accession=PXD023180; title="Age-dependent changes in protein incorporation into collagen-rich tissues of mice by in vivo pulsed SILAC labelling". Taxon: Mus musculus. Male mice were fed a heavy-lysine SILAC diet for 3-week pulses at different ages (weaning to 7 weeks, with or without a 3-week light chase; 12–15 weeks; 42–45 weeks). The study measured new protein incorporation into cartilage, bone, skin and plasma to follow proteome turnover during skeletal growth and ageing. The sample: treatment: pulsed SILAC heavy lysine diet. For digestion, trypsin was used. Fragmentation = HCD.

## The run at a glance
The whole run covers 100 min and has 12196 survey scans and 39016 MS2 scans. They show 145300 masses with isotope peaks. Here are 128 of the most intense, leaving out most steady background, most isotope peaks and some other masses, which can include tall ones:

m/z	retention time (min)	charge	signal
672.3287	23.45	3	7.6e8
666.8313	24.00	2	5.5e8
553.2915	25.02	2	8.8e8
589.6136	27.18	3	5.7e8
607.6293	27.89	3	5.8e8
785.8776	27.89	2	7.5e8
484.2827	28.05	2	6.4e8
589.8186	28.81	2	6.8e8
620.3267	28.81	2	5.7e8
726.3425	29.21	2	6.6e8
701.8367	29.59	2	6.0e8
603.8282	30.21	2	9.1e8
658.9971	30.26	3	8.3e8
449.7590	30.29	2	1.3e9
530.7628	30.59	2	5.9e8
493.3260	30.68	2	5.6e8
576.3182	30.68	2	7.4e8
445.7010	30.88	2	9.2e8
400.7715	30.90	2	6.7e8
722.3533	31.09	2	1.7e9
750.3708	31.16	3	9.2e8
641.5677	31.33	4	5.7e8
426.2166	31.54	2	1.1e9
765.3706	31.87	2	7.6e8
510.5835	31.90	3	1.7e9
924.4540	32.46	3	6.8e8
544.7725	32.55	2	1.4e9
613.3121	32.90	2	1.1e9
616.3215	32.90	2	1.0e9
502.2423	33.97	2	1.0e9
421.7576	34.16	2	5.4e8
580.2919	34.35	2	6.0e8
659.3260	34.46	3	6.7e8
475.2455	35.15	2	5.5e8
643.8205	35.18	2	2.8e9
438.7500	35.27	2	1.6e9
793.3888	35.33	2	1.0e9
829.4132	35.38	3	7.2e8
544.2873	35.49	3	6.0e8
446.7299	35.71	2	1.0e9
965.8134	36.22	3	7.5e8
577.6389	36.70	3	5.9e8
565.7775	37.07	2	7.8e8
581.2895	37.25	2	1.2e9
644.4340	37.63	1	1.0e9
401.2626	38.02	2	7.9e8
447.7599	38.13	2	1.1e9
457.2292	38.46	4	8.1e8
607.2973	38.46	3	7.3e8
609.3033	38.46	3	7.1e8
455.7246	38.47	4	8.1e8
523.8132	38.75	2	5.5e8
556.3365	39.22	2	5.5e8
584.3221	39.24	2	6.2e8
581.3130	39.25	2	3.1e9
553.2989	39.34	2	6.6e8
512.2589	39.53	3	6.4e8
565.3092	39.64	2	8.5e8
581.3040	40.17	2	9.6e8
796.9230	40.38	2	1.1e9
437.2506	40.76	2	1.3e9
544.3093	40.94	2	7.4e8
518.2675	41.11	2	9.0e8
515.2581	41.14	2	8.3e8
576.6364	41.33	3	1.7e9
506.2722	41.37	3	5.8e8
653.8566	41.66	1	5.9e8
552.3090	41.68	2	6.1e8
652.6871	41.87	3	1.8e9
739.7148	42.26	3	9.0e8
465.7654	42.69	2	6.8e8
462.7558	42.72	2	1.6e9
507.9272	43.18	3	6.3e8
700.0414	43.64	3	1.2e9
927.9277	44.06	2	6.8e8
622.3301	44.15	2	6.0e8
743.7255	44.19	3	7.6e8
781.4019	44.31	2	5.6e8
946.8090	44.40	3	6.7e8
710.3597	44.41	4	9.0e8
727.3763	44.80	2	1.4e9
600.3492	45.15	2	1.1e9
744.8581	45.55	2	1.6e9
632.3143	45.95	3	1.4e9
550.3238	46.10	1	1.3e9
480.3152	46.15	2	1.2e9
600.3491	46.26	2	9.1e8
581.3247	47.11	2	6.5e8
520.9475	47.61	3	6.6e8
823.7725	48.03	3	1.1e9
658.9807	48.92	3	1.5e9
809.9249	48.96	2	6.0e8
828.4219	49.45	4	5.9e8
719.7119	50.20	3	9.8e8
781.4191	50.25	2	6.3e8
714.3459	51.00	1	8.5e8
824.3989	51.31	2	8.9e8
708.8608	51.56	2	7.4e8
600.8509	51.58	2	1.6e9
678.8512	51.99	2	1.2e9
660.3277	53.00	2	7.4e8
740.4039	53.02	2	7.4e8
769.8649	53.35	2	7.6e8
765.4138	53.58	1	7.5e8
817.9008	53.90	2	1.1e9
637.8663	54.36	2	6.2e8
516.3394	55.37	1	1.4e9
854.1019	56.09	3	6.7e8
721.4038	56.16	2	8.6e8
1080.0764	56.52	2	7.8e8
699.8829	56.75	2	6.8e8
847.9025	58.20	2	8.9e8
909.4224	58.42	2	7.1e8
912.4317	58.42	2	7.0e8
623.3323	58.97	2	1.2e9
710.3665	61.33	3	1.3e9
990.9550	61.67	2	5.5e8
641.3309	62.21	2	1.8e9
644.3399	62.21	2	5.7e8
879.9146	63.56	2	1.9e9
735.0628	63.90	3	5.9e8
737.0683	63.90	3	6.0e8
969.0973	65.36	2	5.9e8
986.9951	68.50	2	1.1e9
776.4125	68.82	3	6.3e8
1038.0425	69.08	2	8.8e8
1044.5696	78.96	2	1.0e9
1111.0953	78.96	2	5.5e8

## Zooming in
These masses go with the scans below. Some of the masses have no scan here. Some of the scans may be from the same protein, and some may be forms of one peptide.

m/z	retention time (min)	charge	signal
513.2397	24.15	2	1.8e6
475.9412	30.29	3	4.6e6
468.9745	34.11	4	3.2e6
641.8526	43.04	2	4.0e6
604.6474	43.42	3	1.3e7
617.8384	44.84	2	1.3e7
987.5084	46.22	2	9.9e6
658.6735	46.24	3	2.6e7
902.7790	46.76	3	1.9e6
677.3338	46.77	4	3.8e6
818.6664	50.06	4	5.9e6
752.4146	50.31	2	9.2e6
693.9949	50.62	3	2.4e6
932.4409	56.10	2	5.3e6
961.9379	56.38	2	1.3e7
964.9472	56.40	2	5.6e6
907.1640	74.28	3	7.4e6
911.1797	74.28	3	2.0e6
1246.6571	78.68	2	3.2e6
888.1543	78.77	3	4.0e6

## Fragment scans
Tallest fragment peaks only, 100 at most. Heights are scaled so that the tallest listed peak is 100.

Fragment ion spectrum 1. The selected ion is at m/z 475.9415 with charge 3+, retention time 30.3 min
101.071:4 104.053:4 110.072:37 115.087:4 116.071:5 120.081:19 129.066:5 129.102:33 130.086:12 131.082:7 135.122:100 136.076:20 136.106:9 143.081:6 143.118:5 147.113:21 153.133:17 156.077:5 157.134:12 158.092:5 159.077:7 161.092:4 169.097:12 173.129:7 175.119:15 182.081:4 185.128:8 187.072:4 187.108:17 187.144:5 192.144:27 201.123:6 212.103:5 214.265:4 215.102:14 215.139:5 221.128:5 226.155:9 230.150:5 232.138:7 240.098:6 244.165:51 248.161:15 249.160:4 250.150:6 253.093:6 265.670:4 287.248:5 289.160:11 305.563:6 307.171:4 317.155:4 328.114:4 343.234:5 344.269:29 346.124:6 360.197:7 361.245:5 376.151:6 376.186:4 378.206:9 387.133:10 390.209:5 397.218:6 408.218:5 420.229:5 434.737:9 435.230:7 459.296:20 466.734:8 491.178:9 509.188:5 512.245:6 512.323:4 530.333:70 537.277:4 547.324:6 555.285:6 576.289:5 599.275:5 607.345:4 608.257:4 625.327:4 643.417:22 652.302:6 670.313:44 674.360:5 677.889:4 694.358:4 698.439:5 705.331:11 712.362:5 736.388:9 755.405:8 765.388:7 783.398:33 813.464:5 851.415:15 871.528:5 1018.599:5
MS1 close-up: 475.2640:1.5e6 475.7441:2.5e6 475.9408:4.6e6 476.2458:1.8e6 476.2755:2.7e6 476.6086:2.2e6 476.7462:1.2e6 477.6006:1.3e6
Candidate sequences:
- ASDK(+6)FDIIADGK(+6)K(+6)	0.99
Protein: Titin (Ttn, A2ASS6)
Marked peaks:
135.122  y1-H2O
530.333  y5
670.313  b6
783.398  b7
344.269  y3
643.417  y6
459.296  y4
120.081  immonium F
153.133  y1
136.106  y1-NH3
378.206  int ADGK(+6)
755.405  a7
765.388  b7-H2O
131.082  a2
159.077  b2
397.218  int DK(+6)F
555.285  b5
512.245  int DK(+6)FD
652.302  b6-H2O
871.528  y8
230.150  y4^2+
390.209  b4-H2O
287.248  y2
1018.599  y9
408.218  b4
512.323  y5-H2O
307.171  int DGK(+6)
677.889  y12^2+
537.277  b5-H2O
265.670  y5^2+
376.186  int FDI

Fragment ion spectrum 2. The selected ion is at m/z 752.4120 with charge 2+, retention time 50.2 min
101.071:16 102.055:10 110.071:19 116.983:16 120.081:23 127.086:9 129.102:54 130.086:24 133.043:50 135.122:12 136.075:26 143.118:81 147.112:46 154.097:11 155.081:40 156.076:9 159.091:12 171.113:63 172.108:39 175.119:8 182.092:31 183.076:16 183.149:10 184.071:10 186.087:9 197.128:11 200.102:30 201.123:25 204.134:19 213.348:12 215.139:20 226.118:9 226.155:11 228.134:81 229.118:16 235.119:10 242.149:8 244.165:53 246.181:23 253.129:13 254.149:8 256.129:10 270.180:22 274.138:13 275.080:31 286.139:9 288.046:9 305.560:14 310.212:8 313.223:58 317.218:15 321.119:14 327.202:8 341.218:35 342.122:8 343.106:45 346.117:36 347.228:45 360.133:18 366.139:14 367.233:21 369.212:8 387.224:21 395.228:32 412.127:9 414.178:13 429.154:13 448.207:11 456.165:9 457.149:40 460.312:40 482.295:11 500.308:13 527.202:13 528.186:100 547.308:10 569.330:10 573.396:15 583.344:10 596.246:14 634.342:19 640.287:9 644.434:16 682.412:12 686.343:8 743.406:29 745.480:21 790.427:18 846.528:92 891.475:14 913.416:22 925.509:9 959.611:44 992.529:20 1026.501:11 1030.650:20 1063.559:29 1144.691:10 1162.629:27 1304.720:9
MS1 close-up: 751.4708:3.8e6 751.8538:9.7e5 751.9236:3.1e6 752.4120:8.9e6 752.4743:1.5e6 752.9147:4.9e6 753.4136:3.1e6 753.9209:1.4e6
Candidate sequences:
- QAC(cam)NAITTAILTVK	0.99
Protein: Titin (Ttn, A2ASS6)
Marked peaks:
528.186  b5-NH3
846.528  y8
129.102  y1-H2O
133.043  immonium C(cam)
147.112  y1
343.106  b3-NH3
347.228  y3
959.611  y9
460.312  y4
457.149  b4-NH3
172.108  a2
346.117  int AC(cam)N
182.092  b2-H2O
200.102  b2
743.406  prec-H2O^2+
130.086  y1-NH3
246.181  y2
913.416  b9-H2O
387.224  int AITT
745.480  y7
1030.650  y10
360.133  b3
101.071  a1
644.434  y6
183.076  b2-NH3
573.396  y5
527.202  b5-H2O
274.138  int TTA
1026.501  b10-H2O
1144.691  y11
256.129  int TTA-H2O
1304.720  y12
640.287  b6-H2O
456.165  b4-H2O
342.122  b3-H2O

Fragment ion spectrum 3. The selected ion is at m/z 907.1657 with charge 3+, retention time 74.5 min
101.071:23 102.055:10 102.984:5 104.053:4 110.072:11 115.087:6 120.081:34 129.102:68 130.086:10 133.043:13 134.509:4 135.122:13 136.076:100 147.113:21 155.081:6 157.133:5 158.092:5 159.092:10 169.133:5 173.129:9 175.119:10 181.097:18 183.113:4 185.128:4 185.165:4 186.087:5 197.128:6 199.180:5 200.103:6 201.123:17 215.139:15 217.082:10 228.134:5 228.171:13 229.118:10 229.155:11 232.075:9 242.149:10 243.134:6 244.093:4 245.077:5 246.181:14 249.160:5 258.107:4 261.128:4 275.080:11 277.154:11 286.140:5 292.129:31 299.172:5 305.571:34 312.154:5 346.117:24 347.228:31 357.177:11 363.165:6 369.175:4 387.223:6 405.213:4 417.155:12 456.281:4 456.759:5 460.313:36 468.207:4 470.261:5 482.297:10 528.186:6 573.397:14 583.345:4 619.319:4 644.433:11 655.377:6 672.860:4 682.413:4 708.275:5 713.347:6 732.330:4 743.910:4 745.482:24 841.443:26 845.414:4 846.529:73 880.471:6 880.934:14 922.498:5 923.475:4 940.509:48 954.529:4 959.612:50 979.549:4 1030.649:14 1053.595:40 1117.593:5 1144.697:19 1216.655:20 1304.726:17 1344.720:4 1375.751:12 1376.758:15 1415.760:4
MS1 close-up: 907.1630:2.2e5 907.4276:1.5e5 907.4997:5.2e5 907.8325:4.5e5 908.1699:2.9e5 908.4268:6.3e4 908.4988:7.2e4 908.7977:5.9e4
Relative to scan 2, this peptide measures about 1215.67 Da heavier. Recurring here: that scan's y5, y6, y7, y8, y9, y10, y11 and y12. Moved by the same mass: scan 2's b2 to 1415.760 (b13 here).
Candidate sequences:
- VKLDQAGEVLYQAC(cam)NAITTAILTVK	0.99
Protein: Titin (Ttn, A2ASS6)
Marked peaks:
136.076  immonium Y
846.529  y8
129.102  y1-H2O
959.612  y9
940.509  b9
1053.595  b10
460.313  y4
292.129  int YQ
347.228  y3
841.443  b8
745.482  y7
346.117  int AC(cam)N
101.071  immonium Q
147.113  y1
1216.655  b11
1144.697  y11
201.123  int TV
1304.726  y12
1376.758  y13 iso1
215.139  int IT
1030.649  y10
880.934  b16^2+
246.181  y2
573.397  y5
133.043  immonium C(cam)
228.171  b2
1375.751  y13
417.155  int AC(cam)NA
275.080  int C(cam)N
357.177  int LDQ
644.433  y6
229.155  y2-NH3
277.154  int LY
229.118  int LD
102.055  immonium E
130.086  y1-NH3
173.129  int TV-CO
232.075  int AC(cam)
655.377  b6
363.165  int YQA
387.223  int AITT
197.128  int IT-H2O
200.103  int QA
157.133  int AI-CO
186.087  int NA
158.092  int NA-CO
286.140  int GEV
922.498  b9-H2O
249.160  int LY-CO
299.172  int NAI
923.475  b9-NH3
672.860  b12^2+
258.107  int AGE
244.093  int DQ
845.414  b15^2+
405.213  int LYQ
183.113  int TV-H2O
185.128  int AI
456.281  b4
1415.760  b13
1344.720  b12

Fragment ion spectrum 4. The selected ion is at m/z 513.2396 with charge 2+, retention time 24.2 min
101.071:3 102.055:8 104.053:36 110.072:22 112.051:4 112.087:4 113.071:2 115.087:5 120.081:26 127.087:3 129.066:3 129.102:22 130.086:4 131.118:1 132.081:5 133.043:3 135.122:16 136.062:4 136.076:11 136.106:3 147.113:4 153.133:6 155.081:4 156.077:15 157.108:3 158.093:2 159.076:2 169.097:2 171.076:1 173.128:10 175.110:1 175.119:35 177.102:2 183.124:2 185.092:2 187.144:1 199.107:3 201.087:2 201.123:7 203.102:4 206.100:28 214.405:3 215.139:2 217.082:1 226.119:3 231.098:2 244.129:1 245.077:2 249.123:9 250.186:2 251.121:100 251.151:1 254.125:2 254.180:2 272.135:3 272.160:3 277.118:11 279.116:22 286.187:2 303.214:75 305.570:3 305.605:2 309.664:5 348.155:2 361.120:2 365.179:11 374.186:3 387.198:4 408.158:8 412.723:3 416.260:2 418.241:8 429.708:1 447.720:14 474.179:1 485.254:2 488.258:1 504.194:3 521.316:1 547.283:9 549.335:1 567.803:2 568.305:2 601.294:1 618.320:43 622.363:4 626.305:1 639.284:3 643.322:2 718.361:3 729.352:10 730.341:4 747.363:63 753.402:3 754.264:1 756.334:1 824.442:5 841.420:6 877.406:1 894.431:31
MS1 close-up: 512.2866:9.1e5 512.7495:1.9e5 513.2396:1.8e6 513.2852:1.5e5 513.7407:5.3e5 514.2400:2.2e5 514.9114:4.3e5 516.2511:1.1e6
Candidate sequences:
- MFEAEDKR	0.99
Protein: Titin (Ttn, A2ASS6)
Marked peaks:
251.121  a2
303.214  y2
747.363  y6
618.320  y5
104.053  immonium M
175.119  y1
894.431  y7
120.081  immonium F
279.116  b2
447.720  y7^2+
365.179  y6-H2O^2+
277.118  int FE
729.352  y6-H2O
249.123  int FE-CO
547.283  y4
102.055  immonium E
418.241  y3
408.158  b3
309.664  y5^2+
730.341  y6-NH3
112.087  immonium R-NH3
374.186  y6^2+
157.108  y1-H2O
286.187  y2-NH3
348.155  int FEA
158.093  y1-NH3
201.087  int EA
245.077  int ED
217.082  int ED-CO
877.406  y7-NH3
601.294  y5-NH3
244.129  int DK

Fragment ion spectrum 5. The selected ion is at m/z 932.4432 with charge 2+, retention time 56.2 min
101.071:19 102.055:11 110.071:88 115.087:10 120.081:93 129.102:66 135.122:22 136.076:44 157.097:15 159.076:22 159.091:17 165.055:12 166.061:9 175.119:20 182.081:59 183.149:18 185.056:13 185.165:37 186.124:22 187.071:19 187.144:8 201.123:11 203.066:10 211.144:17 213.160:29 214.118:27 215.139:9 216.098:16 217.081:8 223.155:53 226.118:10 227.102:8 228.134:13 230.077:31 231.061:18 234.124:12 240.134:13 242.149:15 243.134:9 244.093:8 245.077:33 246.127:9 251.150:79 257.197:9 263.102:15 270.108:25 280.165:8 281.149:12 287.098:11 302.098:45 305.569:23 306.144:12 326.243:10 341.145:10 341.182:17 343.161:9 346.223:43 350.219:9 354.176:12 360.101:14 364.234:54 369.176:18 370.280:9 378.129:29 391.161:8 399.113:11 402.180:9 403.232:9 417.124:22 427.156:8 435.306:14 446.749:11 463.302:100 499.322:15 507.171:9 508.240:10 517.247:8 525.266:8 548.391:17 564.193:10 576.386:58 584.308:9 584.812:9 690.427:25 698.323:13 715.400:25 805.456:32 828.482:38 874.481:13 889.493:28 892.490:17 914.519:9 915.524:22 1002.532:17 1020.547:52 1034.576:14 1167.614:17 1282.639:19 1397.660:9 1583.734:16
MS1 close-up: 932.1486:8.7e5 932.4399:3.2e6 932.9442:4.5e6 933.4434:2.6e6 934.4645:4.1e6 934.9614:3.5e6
Candidate sequences:
- HILVINDSQFDDEGVY	0.99
Protein: Titin (Ttn, A2ASS6)
Marked peaks:
463.302  b4
120.081  immonium F
110.071  immonium H
251.150  b2
129.102  int GV-CO
182.081  y1
576.386  b5
364.234  b3
223.155  a2
1020.547  b9
302.098  int DEG
136.076  immonium Y
346.223  b3-H2O
185.165  int LV-CO
245.077  int DE
805.456  b7
230.077  int ND
213.160  int LV
378.129  int FDD
690.427  b6
417.124  int DDEG
159.076  int EG-CO
187.071  int EG
1282.639  b11
101.071  immonium Q
231.061  int DD
1167.614  b10
892.490  b8
548.391  a5
1002.532  b9-H2O
216.098  int SQ
1583.734  b14
157.097  int GV
263.102  int FD
360.101  int DDE
435.306  a4
228.134  int IN
874.481  b8-H2O
185.056  int DS-H2O
281.149  y2
102.055  immonium E
446.749  b8^2+
203.066  int DS
326.243  int ILV
1397.660  b12
343.161  int IND
584.812  b10^2+ iso1
584.308  b10^2+
507.171  int FDDE
217.081  int DE-CO
391.161  int QFD

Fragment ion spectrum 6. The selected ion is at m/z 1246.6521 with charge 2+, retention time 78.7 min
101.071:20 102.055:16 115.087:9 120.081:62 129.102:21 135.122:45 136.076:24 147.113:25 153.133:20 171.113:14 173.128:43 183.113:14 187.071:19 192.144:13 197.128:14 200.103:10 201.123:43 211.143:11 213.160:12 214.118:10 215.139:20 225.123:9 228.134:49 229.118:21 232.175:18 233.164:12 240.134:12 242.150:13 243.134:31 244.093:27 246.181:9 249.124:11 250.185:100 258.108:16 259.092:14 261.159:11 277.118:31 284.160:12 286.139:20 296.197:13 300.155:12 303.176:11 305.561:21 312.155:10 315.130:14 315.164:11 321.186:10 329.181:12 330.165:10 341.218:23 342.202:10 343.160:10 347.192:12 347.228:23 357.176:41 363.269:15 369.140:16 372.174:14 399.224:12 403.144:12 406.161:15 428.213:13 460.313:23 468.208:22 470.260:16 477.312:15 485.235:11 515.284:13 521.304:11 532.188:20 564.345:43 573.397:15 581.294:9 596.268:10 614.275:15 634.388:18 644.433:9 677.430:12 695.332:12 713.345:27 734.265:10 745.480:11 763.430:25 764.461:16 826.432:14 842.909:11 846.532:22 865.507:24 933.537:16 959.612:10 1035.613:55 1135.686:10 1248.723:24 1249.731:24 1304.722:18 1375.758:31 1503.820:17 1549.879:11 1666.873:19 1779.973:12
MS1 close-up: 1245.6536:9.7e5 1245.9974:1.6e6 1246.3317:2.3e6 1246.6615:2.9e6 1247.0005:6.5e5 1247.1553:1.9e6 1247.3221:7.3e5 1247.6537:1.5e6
Against scan 3, the neutral mass is about 227.19 Da lighter. Recurring here: that scan's y4, y5, y6, y7, y8, y9, y12 and y13.
Candidate sequences:
- LDQAGEVLYQAC(cam)NAITTAILTVK	0.99
Protein: Titin (Ttn, A2ASS6)
Marked peaks:
201.123  a2
357.176  b3
1375.758  y13
713.345  b7
147.113  y1
136.076  immonium Y
347.228  y3
460.313  y4
468.208  b5-NH3
846.532  y8
229.118  b2
129.102  y1-H2O
101.071  immonium Q
286.139  int GEV
1666.873  y15
1304.722  y12
1503.820  y14
102.055  immonium E
258.108  int AGE
573.397  y5
614.275  b6
315.130  int DQA
826.432  b8
428.213  b4
399.224  int GEVL
1779.973  y16
695.332  b7-H2O
329.181  a3
485.235  b5
745.480  y7
342.202  int EVL
596.268  b6-H2O
959.612  y9
246.181  y2
644.433  y6

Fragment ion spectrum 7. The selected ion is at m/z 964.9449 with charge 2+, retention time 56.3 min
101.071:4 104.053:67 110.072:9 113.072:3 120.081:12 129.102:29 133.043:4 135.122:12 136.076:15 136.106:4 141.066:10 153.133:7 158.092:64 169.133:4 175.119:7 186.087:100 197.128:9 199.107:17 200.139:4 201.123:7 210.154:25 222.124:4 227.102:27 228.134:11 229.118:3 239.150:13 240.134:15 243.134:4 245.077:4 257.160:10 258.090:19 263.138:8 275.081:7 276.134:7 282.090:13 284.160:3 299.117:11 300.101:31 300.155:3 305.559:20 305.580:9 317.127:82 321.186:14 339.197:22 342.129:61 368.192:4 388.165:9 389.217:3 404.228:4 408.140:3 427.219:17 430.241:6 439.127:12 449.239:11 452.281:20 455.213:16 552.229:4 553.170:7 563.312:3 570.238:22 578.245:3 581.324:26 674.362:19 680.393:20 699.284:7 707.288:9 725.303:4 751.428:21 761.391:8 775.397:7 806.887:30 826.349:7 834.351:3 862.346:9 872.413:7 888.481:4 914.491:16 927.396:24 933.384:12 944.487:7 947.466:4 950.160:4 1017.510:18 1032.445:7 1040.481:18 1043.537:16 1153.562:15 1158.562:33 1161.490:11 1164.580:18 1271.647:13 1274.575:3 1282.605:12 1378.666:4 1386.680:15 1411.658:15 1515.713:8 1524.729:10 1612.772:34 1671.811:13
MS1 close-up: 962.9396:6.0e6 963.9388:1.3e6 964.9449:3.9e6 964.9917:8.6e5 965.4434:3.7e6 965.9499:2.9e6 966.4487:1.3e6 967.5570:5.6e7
Candidate sequences:
- NAMPEDIDEYAVEIEGK(+6)	0.99
Protein: Titin (Ttn, A2ASS6)
Marked peaks:
186.087  b2
317.127  b3
104.053  immonium M
158.092  a2
342.129  int PED
1612.772  y14
1158.562  y10
300.101  b3-NH3
806.887  y14^2+
227.102  int PE
581.324  y5
210.154  y2
570.238  int PEDID
339.197  y3
751.428  y7
680.393  y6
452.281  y4
199.107  int PE-CO
1043.537  y9
455.213  int PEDI
914.491  y8
1386.680  y12
136.076  immonium Y
321.186  y3-H2O
1271.647  y11
135.122  y1-H2O
299.117  b3-H2O
449.239  y8-NH3^2+
1515.713  y13
699.284  int PEDIDE
872.413  y15^2+
153.133  y1
201.123  int DI-CO
243.134  int EI
245.077  int ED
136.106  y1-NH3
563.312  y5-H2O
300.155  int AVE
408.140  int DEY
229.118  int DI

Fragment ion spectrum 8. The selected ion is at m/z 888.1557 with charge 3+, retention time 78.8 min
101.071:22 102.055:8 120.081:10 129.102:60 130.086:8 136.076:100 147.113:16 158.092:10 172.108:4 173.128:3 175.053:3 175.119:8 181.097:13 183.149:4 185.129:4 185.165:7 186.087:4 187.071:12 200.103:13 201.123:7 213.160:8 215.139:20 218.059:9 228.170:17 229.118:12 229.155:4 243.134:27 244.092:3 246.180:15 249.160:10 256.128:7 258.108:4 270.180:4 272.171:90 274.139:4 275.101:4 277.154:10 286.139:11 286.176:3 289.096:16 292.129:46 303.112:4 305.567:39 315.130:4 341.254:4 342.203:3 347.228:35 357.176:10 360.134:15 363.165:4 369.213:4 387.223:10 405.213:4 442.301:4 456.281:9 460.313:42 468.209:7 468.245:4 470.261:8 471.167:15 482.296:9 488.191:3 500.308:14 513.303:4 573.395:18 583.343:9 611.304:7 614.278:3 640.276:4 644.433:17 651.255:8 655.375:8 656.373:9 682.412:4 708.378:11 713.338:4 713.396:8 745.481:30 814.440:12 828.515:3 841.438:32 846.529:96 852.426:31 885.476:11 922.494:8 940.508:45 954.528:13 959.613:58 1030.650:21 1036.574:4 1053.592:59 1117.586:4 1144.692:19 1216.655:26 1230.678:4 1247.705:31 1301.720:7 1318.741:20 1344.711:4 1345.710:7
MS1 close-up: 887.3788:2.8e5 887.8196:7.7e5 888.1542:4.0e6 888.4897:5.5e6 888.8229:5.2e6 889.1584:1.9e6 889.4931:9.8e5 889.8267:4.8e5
Relative to scan 3, the neutral mass is about 57.03 Da lighter. Shared peaks include that scan's y4, y5, y6, y7, y8, y9, y10 and y11. Moved by the same mass, divided by the ion's charge: scan 3's b16^2+ to 852.426, y12 to 1247.705, y13 to 1318.741.
Candidate sequences:
- VKLDQAGEVLYQACNAITTAILTVK	0.99
Protein: Titin (Ttn, A2ASS6)
Marked peaks:
136.076  immonium Y
846.529  y8
129.102  y1-H2O
1053.592  b10
959.613  y9
292.129  int YQ
940.508  b9
460.313  y4
347.228  y3
841.438  b8
1247.705  y12
852.426  b16^2+
745.481  y7
1216.655  b11
101.071  immonium Q
1030.650  y10
215.139  int IT
1318.741  y13
1144.692  y11
573.395  y5
228.170  b2
644.433  y6
289.096  int ACN
147.113  y1
360.134  int ACNA
246.180  y2
200.103  int QA
187.071  int GE
229.118  int LD
708.378  b13^2+
286.139  int GEV
277.154  int LY
387.223  int AITT
357.176  int LDQ
249.160  int LY-CO
158.092  int NA-CO
456.281  b4
218.059  int CN
922.494  b9-H2O
655.375  b6
102.055  immonium E
130.086  y1-NH3
213.160  int VL
185.165  int VL-CO
1301.720  y13-NH3
201.123  int TV
256.128  int TTA-H2O
442.301  y4-H2O
186.087  int NA
315.130  int DQA
229.155  y2-NH3
363.165  int YQA
1344.711  b12
341.254  b3
405.213  int LYQ
258.108  int AGE
303.112  int QAC
185.129  int AI
1036.574  b10-NH3
172.108  int QA-CO
274.139  int TTA
1230.678  y12-NH3
342.203  int EVL
173.128  int TV-CO
828.515  y8-H2O
286.176  int AIT
175.053  int AC
244.092  int DQ

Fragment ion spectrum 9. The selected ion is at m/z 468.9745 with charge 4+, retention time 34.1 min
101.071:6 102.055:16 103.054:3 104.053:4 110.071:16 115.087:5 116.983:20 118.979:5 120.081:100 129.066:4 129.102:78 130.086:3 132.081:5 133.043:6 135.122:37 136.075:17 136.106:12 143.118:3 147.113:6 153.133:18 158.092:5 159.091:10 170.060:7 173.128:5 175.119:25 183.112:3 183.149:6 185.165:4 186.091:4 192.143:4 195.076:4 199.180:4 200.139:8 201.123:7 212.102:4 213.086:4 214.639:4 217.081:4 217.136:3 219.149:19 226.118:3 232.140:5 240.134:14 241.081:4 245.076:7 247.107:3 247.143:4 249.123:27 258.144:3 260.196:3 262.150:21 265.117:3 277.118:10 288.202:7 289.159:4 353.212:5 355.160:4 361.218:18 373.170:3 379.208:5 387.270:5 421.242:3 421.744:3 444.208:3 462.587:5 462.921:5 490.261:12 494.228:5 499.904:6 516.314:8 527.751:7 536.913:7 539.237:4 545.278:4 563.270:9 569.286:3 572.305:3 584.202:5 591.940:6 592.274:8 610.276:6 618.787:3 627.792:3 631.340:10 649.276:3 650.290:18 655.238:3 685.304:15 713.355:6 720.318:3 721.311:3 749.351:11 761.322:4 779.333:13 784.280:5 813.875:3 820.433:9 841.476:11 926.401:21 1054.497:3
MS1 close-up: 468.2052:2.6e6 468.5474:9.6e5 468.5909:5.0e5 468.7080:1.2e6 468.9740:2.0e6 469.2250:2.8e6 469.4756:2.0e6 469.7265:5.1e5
Candidate sequences:
- VFEKDEAKFEC(cam)EVSR	0.99
Protein: Titin (Ttn, A2ASS6)
Marked peaks:
120.081  immonium F
175.119  y1
262.150  y2
926.401  y7
219.149  a2
361.218  y3
650.290  y5
102.055  immonium E
685.304  y11^2+
779.333  y6
490.261  y4
749.351  y12^2+
563.270  y9^2+
592.274  y14^3+ iso1
527.751  y8^2+
133.043  immonium C(cam)
499.904  y12^3+
591.940  y14^3+
158.092  y1-NH3
355.160  int EKD-H2O
247.143  b2
761.322  y6-H2O
627.792  y10^2+
1054.497  y8
373.170  int EKD
444.208  y14^4+
618.787  y10-H2O^2+
813.875  y13^2+

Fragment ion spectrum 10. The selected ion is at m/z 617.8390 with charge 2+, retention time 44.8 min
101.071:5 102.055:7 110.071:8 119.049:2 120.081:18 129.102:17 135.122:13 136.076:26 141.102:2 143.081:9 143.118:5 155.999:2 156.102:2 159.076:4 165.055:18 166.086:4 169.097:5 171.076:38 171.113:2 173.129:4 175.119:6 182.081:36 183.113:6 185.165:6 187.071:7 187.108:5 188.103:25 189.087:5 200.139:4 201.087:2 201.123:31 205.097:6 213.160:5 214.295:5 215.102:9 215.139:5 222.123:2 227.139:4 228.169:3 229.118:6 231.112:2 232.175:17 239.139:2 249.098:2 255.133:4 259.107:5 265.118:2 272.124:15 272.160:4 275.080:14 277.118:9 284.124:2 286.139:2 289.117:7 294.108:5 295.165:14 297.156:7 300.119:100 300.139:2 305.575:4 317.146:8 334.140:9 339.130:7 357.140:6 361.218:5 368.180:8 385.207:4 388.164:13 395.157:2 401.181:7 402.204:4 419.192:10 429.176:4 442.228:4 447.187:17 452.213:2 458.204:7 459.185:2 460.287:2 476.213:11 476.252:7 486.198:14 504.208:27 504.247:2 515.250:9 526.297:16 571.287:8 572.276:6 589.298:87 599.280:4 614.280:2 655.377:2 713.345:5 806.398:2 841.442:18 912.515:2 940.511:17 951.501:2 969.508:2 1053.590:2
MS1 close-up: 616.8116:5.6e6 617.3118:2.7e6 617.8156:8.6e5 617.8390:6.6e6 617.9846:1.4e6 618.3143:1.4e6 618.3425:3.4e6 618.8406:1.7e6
Relative to scan 8, this peptide measures about 1427.78 Da lighter. Recurring here: that scan's b2, b6, b8, b9 and b10.
Candidate sequences:
- VKLDQAGEVLY	0.65
Protein: Titin (Ttn, A2ASS6), if the peptide is right
Marked peaks:
182.081  y1
136.076  immonium Y
841.442  b8
940.511  b9
295.165  y2
102.055  immonium E
101.071  immonium Q
228.169  b2
655.377  b6
912.515  a9
1053.590  b10

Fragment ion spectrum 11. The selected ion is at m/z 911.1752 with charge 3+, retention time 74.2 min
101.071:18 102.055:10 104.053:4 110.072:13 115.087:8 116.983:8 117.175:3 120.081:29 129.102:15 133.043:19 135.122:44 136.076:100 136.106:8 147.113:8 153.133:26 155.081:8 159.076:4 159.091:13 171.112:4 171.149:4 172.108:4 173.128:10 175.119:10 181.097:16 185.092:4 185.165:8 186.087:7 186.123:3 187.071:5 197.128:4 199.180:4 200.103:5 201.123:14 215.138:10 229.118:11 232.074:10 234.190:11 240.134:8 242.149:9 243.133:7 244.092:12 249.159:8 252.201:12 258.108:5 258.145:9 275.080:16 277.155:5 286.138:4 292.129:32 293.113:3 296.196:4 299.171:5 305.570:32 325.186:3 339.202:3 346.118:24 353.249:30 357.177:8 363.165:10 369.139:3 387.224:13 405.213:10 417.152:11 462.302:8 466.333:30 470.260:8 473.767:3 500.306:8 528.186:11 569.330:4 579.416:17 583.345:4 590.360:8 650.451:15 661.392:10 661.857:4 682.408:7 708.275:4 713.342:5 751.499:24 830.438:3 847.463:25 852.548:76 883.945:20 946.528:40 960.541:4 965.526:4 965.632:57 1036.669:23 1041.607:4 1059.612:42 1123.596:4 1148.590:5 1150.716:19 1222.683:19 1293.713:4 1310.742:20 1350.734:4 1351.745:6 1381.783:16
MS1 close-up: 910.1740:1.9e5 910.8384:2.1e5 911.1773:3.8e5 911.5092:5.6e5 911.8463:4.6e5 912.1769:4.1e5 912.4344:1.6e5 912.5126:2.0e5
Candidate sequences:
- VK(+6)LDQAGEVLYQAC(cam)NAITTAILTVK(+6)	0.99
Protein: Titin (Ttn, A2ASS6)
Marked peaks:
136.076  immonium Y
852.548  y8
965.632  y9
135.122  y1-H2O
1059.612  b10
946.528  b9
292.129  int YQ
466.333  y4
353.249  y3
153.133  y1
847.463  b8
346.118  int AC(cam)N
751.499  y7
1036.669  y10
1310.742  y12
883.945  b16^2+
1222.683  b11
133.043  immonium C(cam)
1150.716  y11
101.071  immonium Q
579.416  y5
1381.783  y13
275.080  int C(cam)N
650.451  y6
201.123  int TV
387.224  int AITT
244.092  int DQ
252.201  y2
417.152  int AC(cam)NA
234.190  b2
229.118  int LD
215.138  int IT
173.128  int TV-CO
102.055  immonium E
405.213  int LYQ
232.074  int AC(cam)
363.165  int YQA
661.392  b6
136.106  y1-NH3
357.177  int LDQ
462.302  b4
249.159  int LY-CO
590.360  b5
186.087  int NA
1351.745  b12 iso1
299.171  int NAI
187.071  int GE
277.155  int LY
258.108  int AGE
200.103  int QA
286.138  int GEV
1350.734  b12
197.128  int IT-H2O
1041.607  b10-H2O
172.108  int QA-CO
159.076  int GE-CO
1293.713  y12-NH3
830.438  b8-NH3
473.767  b9^2+

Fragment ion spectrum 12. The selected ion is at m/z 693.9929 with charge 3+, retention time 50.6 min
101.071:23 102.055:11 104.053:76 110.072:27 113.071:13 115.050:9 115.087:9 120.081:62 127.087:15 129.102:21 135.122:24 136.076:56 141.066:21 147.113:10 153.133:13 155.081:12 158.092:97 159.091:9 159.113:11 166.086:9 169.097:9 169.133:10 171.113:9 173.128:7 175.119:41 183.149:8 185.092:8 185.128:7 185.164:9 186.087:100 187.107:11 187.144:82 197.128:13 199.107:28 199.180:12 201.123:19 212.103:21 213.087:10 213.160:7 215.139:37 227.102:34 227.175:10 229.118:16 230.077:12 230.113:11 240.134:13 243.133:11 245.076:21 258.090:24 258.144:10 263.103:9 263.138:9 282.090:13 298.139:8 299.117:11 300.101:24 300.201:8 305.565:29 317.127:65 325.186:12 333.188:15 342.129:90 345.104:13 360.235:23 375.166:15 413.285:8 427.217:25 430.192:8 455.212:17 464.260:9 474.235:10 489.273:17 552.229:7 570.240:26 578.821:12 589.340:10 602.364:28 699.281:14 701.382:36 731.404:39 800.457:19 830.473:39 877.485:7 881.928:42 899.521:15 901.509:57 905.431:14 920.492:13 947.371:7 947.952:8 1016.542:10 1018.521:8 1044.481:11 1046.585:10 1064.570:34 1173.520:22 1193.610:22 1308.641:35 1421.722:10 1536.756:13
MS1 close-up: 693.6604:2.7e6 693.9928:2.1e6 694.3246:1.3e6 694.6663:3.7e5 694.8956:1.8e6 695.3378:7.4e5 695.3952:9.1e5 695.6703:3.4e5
Candidate sequences:
- NAMPEDIDEYAVEIEGKR as its M+1 isotope	0.99
Protein: Titin (Ttn, A2ASS6)
Marked peaks:
186.087  b2
158.092  a2
342.129  int PED
104.053  immonium M
317.127  b3
901.509  y8
136.076  immonium Y
881.928  y15^2+
175.119  y1
731.404  y6
830.473  y7
1308.641  y11
1064.570  y9
602.364  y5
570.240  int PEDID
300.101  b3-NH3
360.235  y3
1193.610  y10
455.212  int PEDI
489.273  y4
699.281  int PEDIDE
1536.756  y13
299.117  b3-H2O
102.055  immonium E
1421.722  y12

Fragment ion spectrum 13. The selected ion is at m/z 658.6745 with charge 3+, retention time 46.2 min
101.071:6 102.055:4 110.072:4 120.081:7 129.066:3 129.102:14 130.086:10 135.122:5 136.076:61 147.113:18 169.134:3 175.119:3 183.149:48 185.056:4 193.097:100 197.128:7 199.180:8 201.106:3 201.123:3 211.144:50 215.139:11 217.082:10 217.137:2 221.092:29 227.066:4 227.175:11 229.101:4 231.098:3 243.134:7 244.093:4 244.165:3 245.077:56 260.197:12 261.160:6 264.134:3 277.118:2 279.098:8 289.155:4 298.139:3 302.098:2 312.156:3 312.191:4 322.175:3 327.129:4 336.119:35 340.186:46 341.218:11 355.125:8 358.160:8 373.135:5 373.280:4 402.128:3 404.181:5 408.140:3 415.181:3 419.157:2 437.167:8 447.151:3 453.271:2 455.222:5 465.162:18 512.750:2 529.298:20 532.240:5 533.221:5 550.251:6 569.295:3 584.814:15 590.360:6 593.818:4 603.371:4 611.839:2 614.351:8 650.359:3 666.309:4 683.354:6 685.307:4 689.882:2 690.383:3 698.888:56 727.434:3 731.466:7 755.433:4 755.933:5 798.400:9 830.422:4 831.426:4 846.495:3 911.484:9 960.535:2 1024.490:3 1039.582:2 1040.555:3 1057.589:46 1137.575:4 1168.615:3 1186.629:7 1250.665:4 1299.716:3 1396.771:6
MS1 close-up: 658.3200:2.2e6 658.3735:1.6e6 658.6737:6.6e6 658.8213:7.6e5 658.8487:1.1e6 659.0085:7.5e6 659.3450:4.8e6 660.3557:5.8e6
Candidate sequences:
- GYDEIPLEPNDKTEILK	0.99
Protein: Titin (Ttn, A2ASS6)
Marked peaks:
193.097  a2
136.076  immonium Y
698.888  y12^2+
245.077  int DE
211.144  int IP
183.149  int IP-CO
1057.589  y9
340.186  int EIP
336.119  b3
221.092  b2
529.298  y9^2+
147.113  y1
465.162  b4
584.814  y10-H2O^2+
129.102  y1-H2O
260.197  y2
215.139  int EI-CO
227.175  int IL
130.086  y1-NH3
217.082  int DE-CO
279.098  int YD
199.180  int IL-CO
437.167  a4
358.160  int DEI
1186.629  y10
243.134  int EI
731.466  y6
1396.771  y12
455.222  int PNDK
755.933  y13^2+ iso1
102.055  immonium E
593.818  y10^2+
373.280  y3
755.433  y13^2+
227.066  int DE-H2O
603.371  y5
666.309  int PLEPND
327.129  int PND
447.151  b4-H2O
1168.615  y10-H2O
1299.716  y11
650.359  y11^2+
408.140  int YDE
690.383  y12-H2O^2+ iso1
846.495  y7
322.175  int EIP-H2O
231.098  int TE
1040.555  y9-NH3
689.882  y12-H2O^2+
960.535  y8
453.271  int EIPL
1039.582  y9-H2O

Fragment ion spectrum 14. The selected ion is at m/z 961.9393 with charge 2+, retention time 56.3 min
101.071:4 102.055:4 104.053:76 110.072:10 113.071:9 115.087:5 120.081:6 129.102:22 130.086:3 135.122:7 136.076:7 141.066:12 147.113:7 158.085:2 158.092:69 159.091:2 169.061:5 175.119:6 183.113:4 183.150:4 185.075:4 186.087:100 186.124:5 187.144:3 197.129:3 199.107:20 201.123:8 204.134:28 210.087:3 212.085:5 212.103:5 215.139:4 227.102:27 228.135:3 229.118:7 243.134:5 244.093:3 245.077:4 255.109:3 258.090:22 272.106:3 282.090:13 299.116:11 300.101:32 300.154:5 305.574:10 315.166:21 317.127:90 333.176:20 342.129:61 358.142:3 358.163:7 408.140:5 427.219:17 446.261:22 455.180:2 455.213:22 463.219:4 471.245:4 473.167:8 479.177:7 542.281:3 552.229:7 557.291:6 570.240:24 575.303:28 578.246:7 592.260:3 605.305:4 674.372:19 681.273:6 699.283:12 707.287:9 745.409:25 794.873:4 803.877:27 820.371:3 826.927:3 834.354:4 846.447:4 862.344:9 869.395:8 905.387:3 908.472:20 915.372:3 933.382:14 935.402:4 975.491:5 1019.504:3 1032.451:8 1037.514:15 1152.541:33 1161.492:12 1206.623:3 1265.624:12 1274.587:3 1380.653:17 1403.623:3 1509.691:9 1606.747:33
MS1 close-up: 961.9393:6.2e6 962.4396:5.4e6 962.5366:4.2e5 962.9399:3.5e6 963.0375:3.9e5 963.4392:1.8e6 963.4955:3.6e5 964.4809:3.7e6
Compared with scan 7, the neutral mass is about 6.01 Da lighter. Shared peaks include that scan's b2 and b3. Shifted by that mass: that scan's y3 to 333.176, y4 to 446.261, y5 to 575.303, y6 to 674.372, y7 to 745.409.
Candidate sequences:
- NAMPEDIDEYAVEIEGK	0.99
Protein: Titin (Ttn, A2ASS6)
Marked peaks:
186.087  b2
317.127  b3
104.053  immonium M
158.092  a2
342.129  int PED
1152.541  y10
1606.747  y14
300.101  b3-NH3
575.303  y5
204.134  y2
803.877  y14^2+
227.102  int PE
745.409  y7
570.240  int PEDID
455.213  int PEDI
446.261  y4
129.102  y1-H2O
315.166  y3-H2O
908.472  y8
199.107  int PE-CO
333.176  y3
674.372  y6
1380.653  y12
1037.514  y9
699.283  int PEDIDE
1265.624  y11
299.116  b3-H2O
1509.691  y13
201.123  int DI-CO
473.167  int MPED
869.395  y15^2+
147.113  y1
479.177  int DEYA
358.163  int EDI
136.076  immonium Y
229.118  int DI
557.291  y5-H2O
300.154  int AVE
243.134  int EI
169.061  b2-NH3
408.140  int DEY
186.124  y2-H2O
215.139  int EI-CO
794.873  y14-H2O^2+
245.077  int ED
463.219  int EYAV
471.245  int VEIE
102.055  immonium E
358.142  int MPE
1019.504  y9-H2O
130.086  y1-NH3

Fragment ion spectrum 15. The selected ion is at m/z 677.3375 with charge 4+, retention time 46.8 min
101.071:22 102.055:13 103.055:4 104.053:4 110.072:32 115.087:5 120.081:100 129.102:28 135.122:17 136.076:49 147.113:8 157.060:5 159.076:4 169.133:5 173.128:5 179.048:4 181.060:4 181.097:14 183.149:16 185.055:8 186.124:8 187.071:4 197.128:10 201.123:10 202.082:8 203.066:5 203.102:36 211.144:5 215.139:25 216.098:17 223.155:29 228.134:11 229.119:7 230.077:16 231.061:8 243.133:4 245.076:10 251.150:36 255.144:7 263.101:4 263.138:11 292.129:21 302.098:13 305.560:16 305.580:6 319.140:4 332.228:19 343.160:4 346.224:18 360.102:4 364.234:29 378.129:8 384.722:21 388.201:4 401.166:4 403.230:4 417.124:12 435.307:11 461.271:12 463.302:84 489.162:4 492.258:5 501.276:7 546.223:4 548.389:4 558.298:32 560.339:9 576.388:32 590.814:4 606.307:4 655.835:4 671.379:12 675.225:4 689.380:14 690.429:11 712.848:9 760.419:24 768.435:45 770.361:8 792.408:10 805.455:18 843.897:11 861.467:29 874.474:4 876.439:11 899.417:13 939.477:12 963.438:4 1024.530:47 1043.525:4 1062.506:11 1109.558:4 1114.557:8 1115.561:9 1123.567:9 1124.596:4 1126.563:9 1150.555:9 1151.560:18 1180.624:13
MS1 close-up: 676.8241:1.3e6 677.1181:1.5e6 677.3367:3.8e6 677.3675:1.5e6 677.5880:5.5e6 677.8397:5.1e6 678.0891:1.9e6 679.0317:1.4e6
Compared with scan 5, this peptide measures about 842.45 Da heavier. Recurring here: scan 5's b2, b3, b4, b5, b6 and b7. Moved by the same mass: scan 5's y1 to 1024.530 (y9 here).
Candidate sequences:
- HILVINDSQFDDEGVYTAEVEGKK	0.99
Protein: Titin (Ttn, A2ASS6)
Marked peaks:
120.081  immonium F
463.302  b4
136.076  immonium Y
1024.530  y9
251.150  b2
110.072  immonium H
576.388  b5
364.234  b3
223.155  a2
861.467  y8
129.102  y1-H2O
760.419  y7
101.071  immonium Q
332.228  y3
805.455  b7
346.224  b3-H2O
216.098  int SQ
230.077  int ND
689.380  y6
1180.624  y11
302.098  int DEG
899.417  y16-NH3^2+
102.055  immonium E
417.124  int DDEG
461.271  y4
263.138  int VY
435.307  a4
228.134  int IN
690.429  b6
843.897  y15^2+
201.123  int EV-CO
245.076  int DE
560.339  y5
712.848  y13^2+
147.113  y1
231.061  int DD
202.082  int ND-CO
186.124  int GK
378.129  int FDD
185.055  int DS-H2O
770.361  y14^2+
229.119  int EV
203.066  int DS
590.814  y11^2+
343.160  int IND
403.230  b7^2+
401.166  int DEGV
548.389  a5
159.076  int EG-CO
263.101  int FD
360.102  int DDE
874.474  b8-H2O
187.071  int EG

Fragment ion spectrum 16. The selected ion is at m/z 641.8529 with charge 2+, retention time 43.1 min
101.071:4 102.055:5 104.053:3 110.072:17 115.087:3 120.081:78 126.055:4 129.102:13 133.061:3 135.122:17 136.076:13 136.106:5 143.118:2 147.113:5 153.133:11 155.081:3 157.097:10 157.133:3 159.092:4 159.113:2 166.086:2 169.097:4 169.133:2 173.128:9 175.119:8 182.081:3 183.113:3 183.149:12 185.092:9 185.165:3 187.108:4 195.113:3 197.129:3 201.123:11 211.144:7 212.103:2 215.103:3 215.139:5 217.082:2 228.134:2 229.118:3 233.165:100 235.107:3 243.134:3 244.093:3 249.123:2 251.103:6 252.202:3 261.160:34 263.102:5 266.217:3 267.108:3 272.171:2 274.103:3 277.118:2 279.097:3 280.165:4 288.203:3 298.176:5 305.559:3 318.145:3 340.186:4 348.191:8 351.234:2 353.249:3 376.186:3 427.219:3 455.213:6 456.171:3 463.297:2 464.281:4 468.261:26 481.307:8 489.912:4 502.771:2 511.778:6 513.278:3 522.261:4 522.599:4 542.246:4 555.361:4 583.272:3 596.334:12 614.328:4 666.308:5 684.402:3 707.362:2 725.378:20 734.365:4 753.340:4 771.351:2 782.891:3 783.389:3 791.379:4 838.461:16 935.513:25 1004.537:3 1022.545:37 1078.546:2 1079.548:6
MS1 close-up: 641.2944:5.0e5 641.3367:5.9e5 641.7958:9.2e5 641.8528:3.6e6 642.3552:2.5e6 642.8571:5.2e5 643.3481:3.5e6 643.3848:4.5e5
Candidate sequences:
- FISPLEDQTVK(+6)	0.99
Protein: Titin (Ttn, A2ASS6)
Marked peaks:
233.165  a2
120.081  immonium F
1022.545  y9
261.160  b2
468.261  y8^2+
935.513  y8
725.378  y6
135.122  y1-H2O
838.461  y7
183.149  int PL-CO
596.334  y5
201.123  int IS
153.133  y1
157.097  int SP-CO
173.128  int IS-CO
185.092  int SP
481.307  y4
348.191  b3
211.144  int PL
511.778  y9^2+
455.213  int PLED
102.055  immonium E
298.176  int ISP
136.106  y1-NH3
215.139  int LE-CO
101.071  immonium Q
340.186  int PLE
280.165  int ISP-H2O
464.281  y4-NH3
1004.537  y9-H2O
353.249  y3
252.202  y2
583.272  int PLEDQ
427.219  int SPLE
244.093  int DQ
183.113  int IS-H2O
243.134  int LE
463.297  y4-H2O
502.771  y9-H2O^2+
707.362  y6-H2O

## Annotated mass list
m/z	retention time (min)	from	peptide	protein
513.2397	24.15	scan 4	MFEAEDKR	Ttn
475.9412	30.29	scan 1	ASDK(+6)FDIIADGK(+6)K(+6)	Ttn
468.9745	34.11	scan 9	VFEKDEAKFEC(cam)EVSR	Ttn
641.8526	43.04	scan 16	FISPLEDQTVK(+6)	Ttn
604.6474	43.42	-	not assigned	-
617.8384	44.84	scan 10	VKLDQAGEVLY (uncertain)	Ttn, if the peptide is right
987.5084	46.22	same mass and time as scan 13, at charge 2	GYDEIPLEPNDKTEILK	Ttn
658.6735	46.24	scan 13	GYDEIPLEPNDKTEILK	Ttn
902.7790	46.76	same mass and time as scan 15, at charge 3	HILVINDSQFDDEGVYTAEVEGKK	Ttn
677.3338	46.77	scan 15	HILVINDSQFDDEGVYTAEVEGKK	Ttn
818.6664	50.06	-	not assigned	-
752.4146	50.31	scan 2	QAC(cam)NAITTAILTVK	Ttn
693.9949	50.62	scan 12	NAMPEDIDEYAVEIEGKR as its M+1 isotope	Ttn
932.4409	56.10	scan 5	HILVINDSQFDDEGVY	Ttn
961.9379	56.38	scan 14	NAMPEDIDEYAVEIEGK	Ttn
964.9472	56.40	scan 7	NAMPEDIDEYAVEIEGK(+6)	Ttn
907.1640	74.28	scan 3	VKLDQAGEVLYQAC(cam)NAITTAILTVK	Ttn
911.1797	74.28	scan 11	VK(+6)LDQAGEVLYQAC(cam)NAITTAILTVK(+6)	Ttn
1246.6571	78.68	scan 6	LDQAGEVLYQAC(cam)NAITTAILTVK	Ttn
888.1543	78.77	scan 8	VKLDQAGEVLYQACNAITTAILTVK	Ttn

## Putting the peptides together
- Scans 1, 2, 3, 4, 5, 6, 7, 8, 9, 11, 12, 13, 14, 15 and 16: 12 peptides of Titin (Ttn, A2ASS6). These scans cover residues 13130-13146, 13157-13174, 13247-13271, 13315-13351, 13365-13375, 13640-13654 and 13699-13706 of its 35213 residues. Scan 10 may belong here too.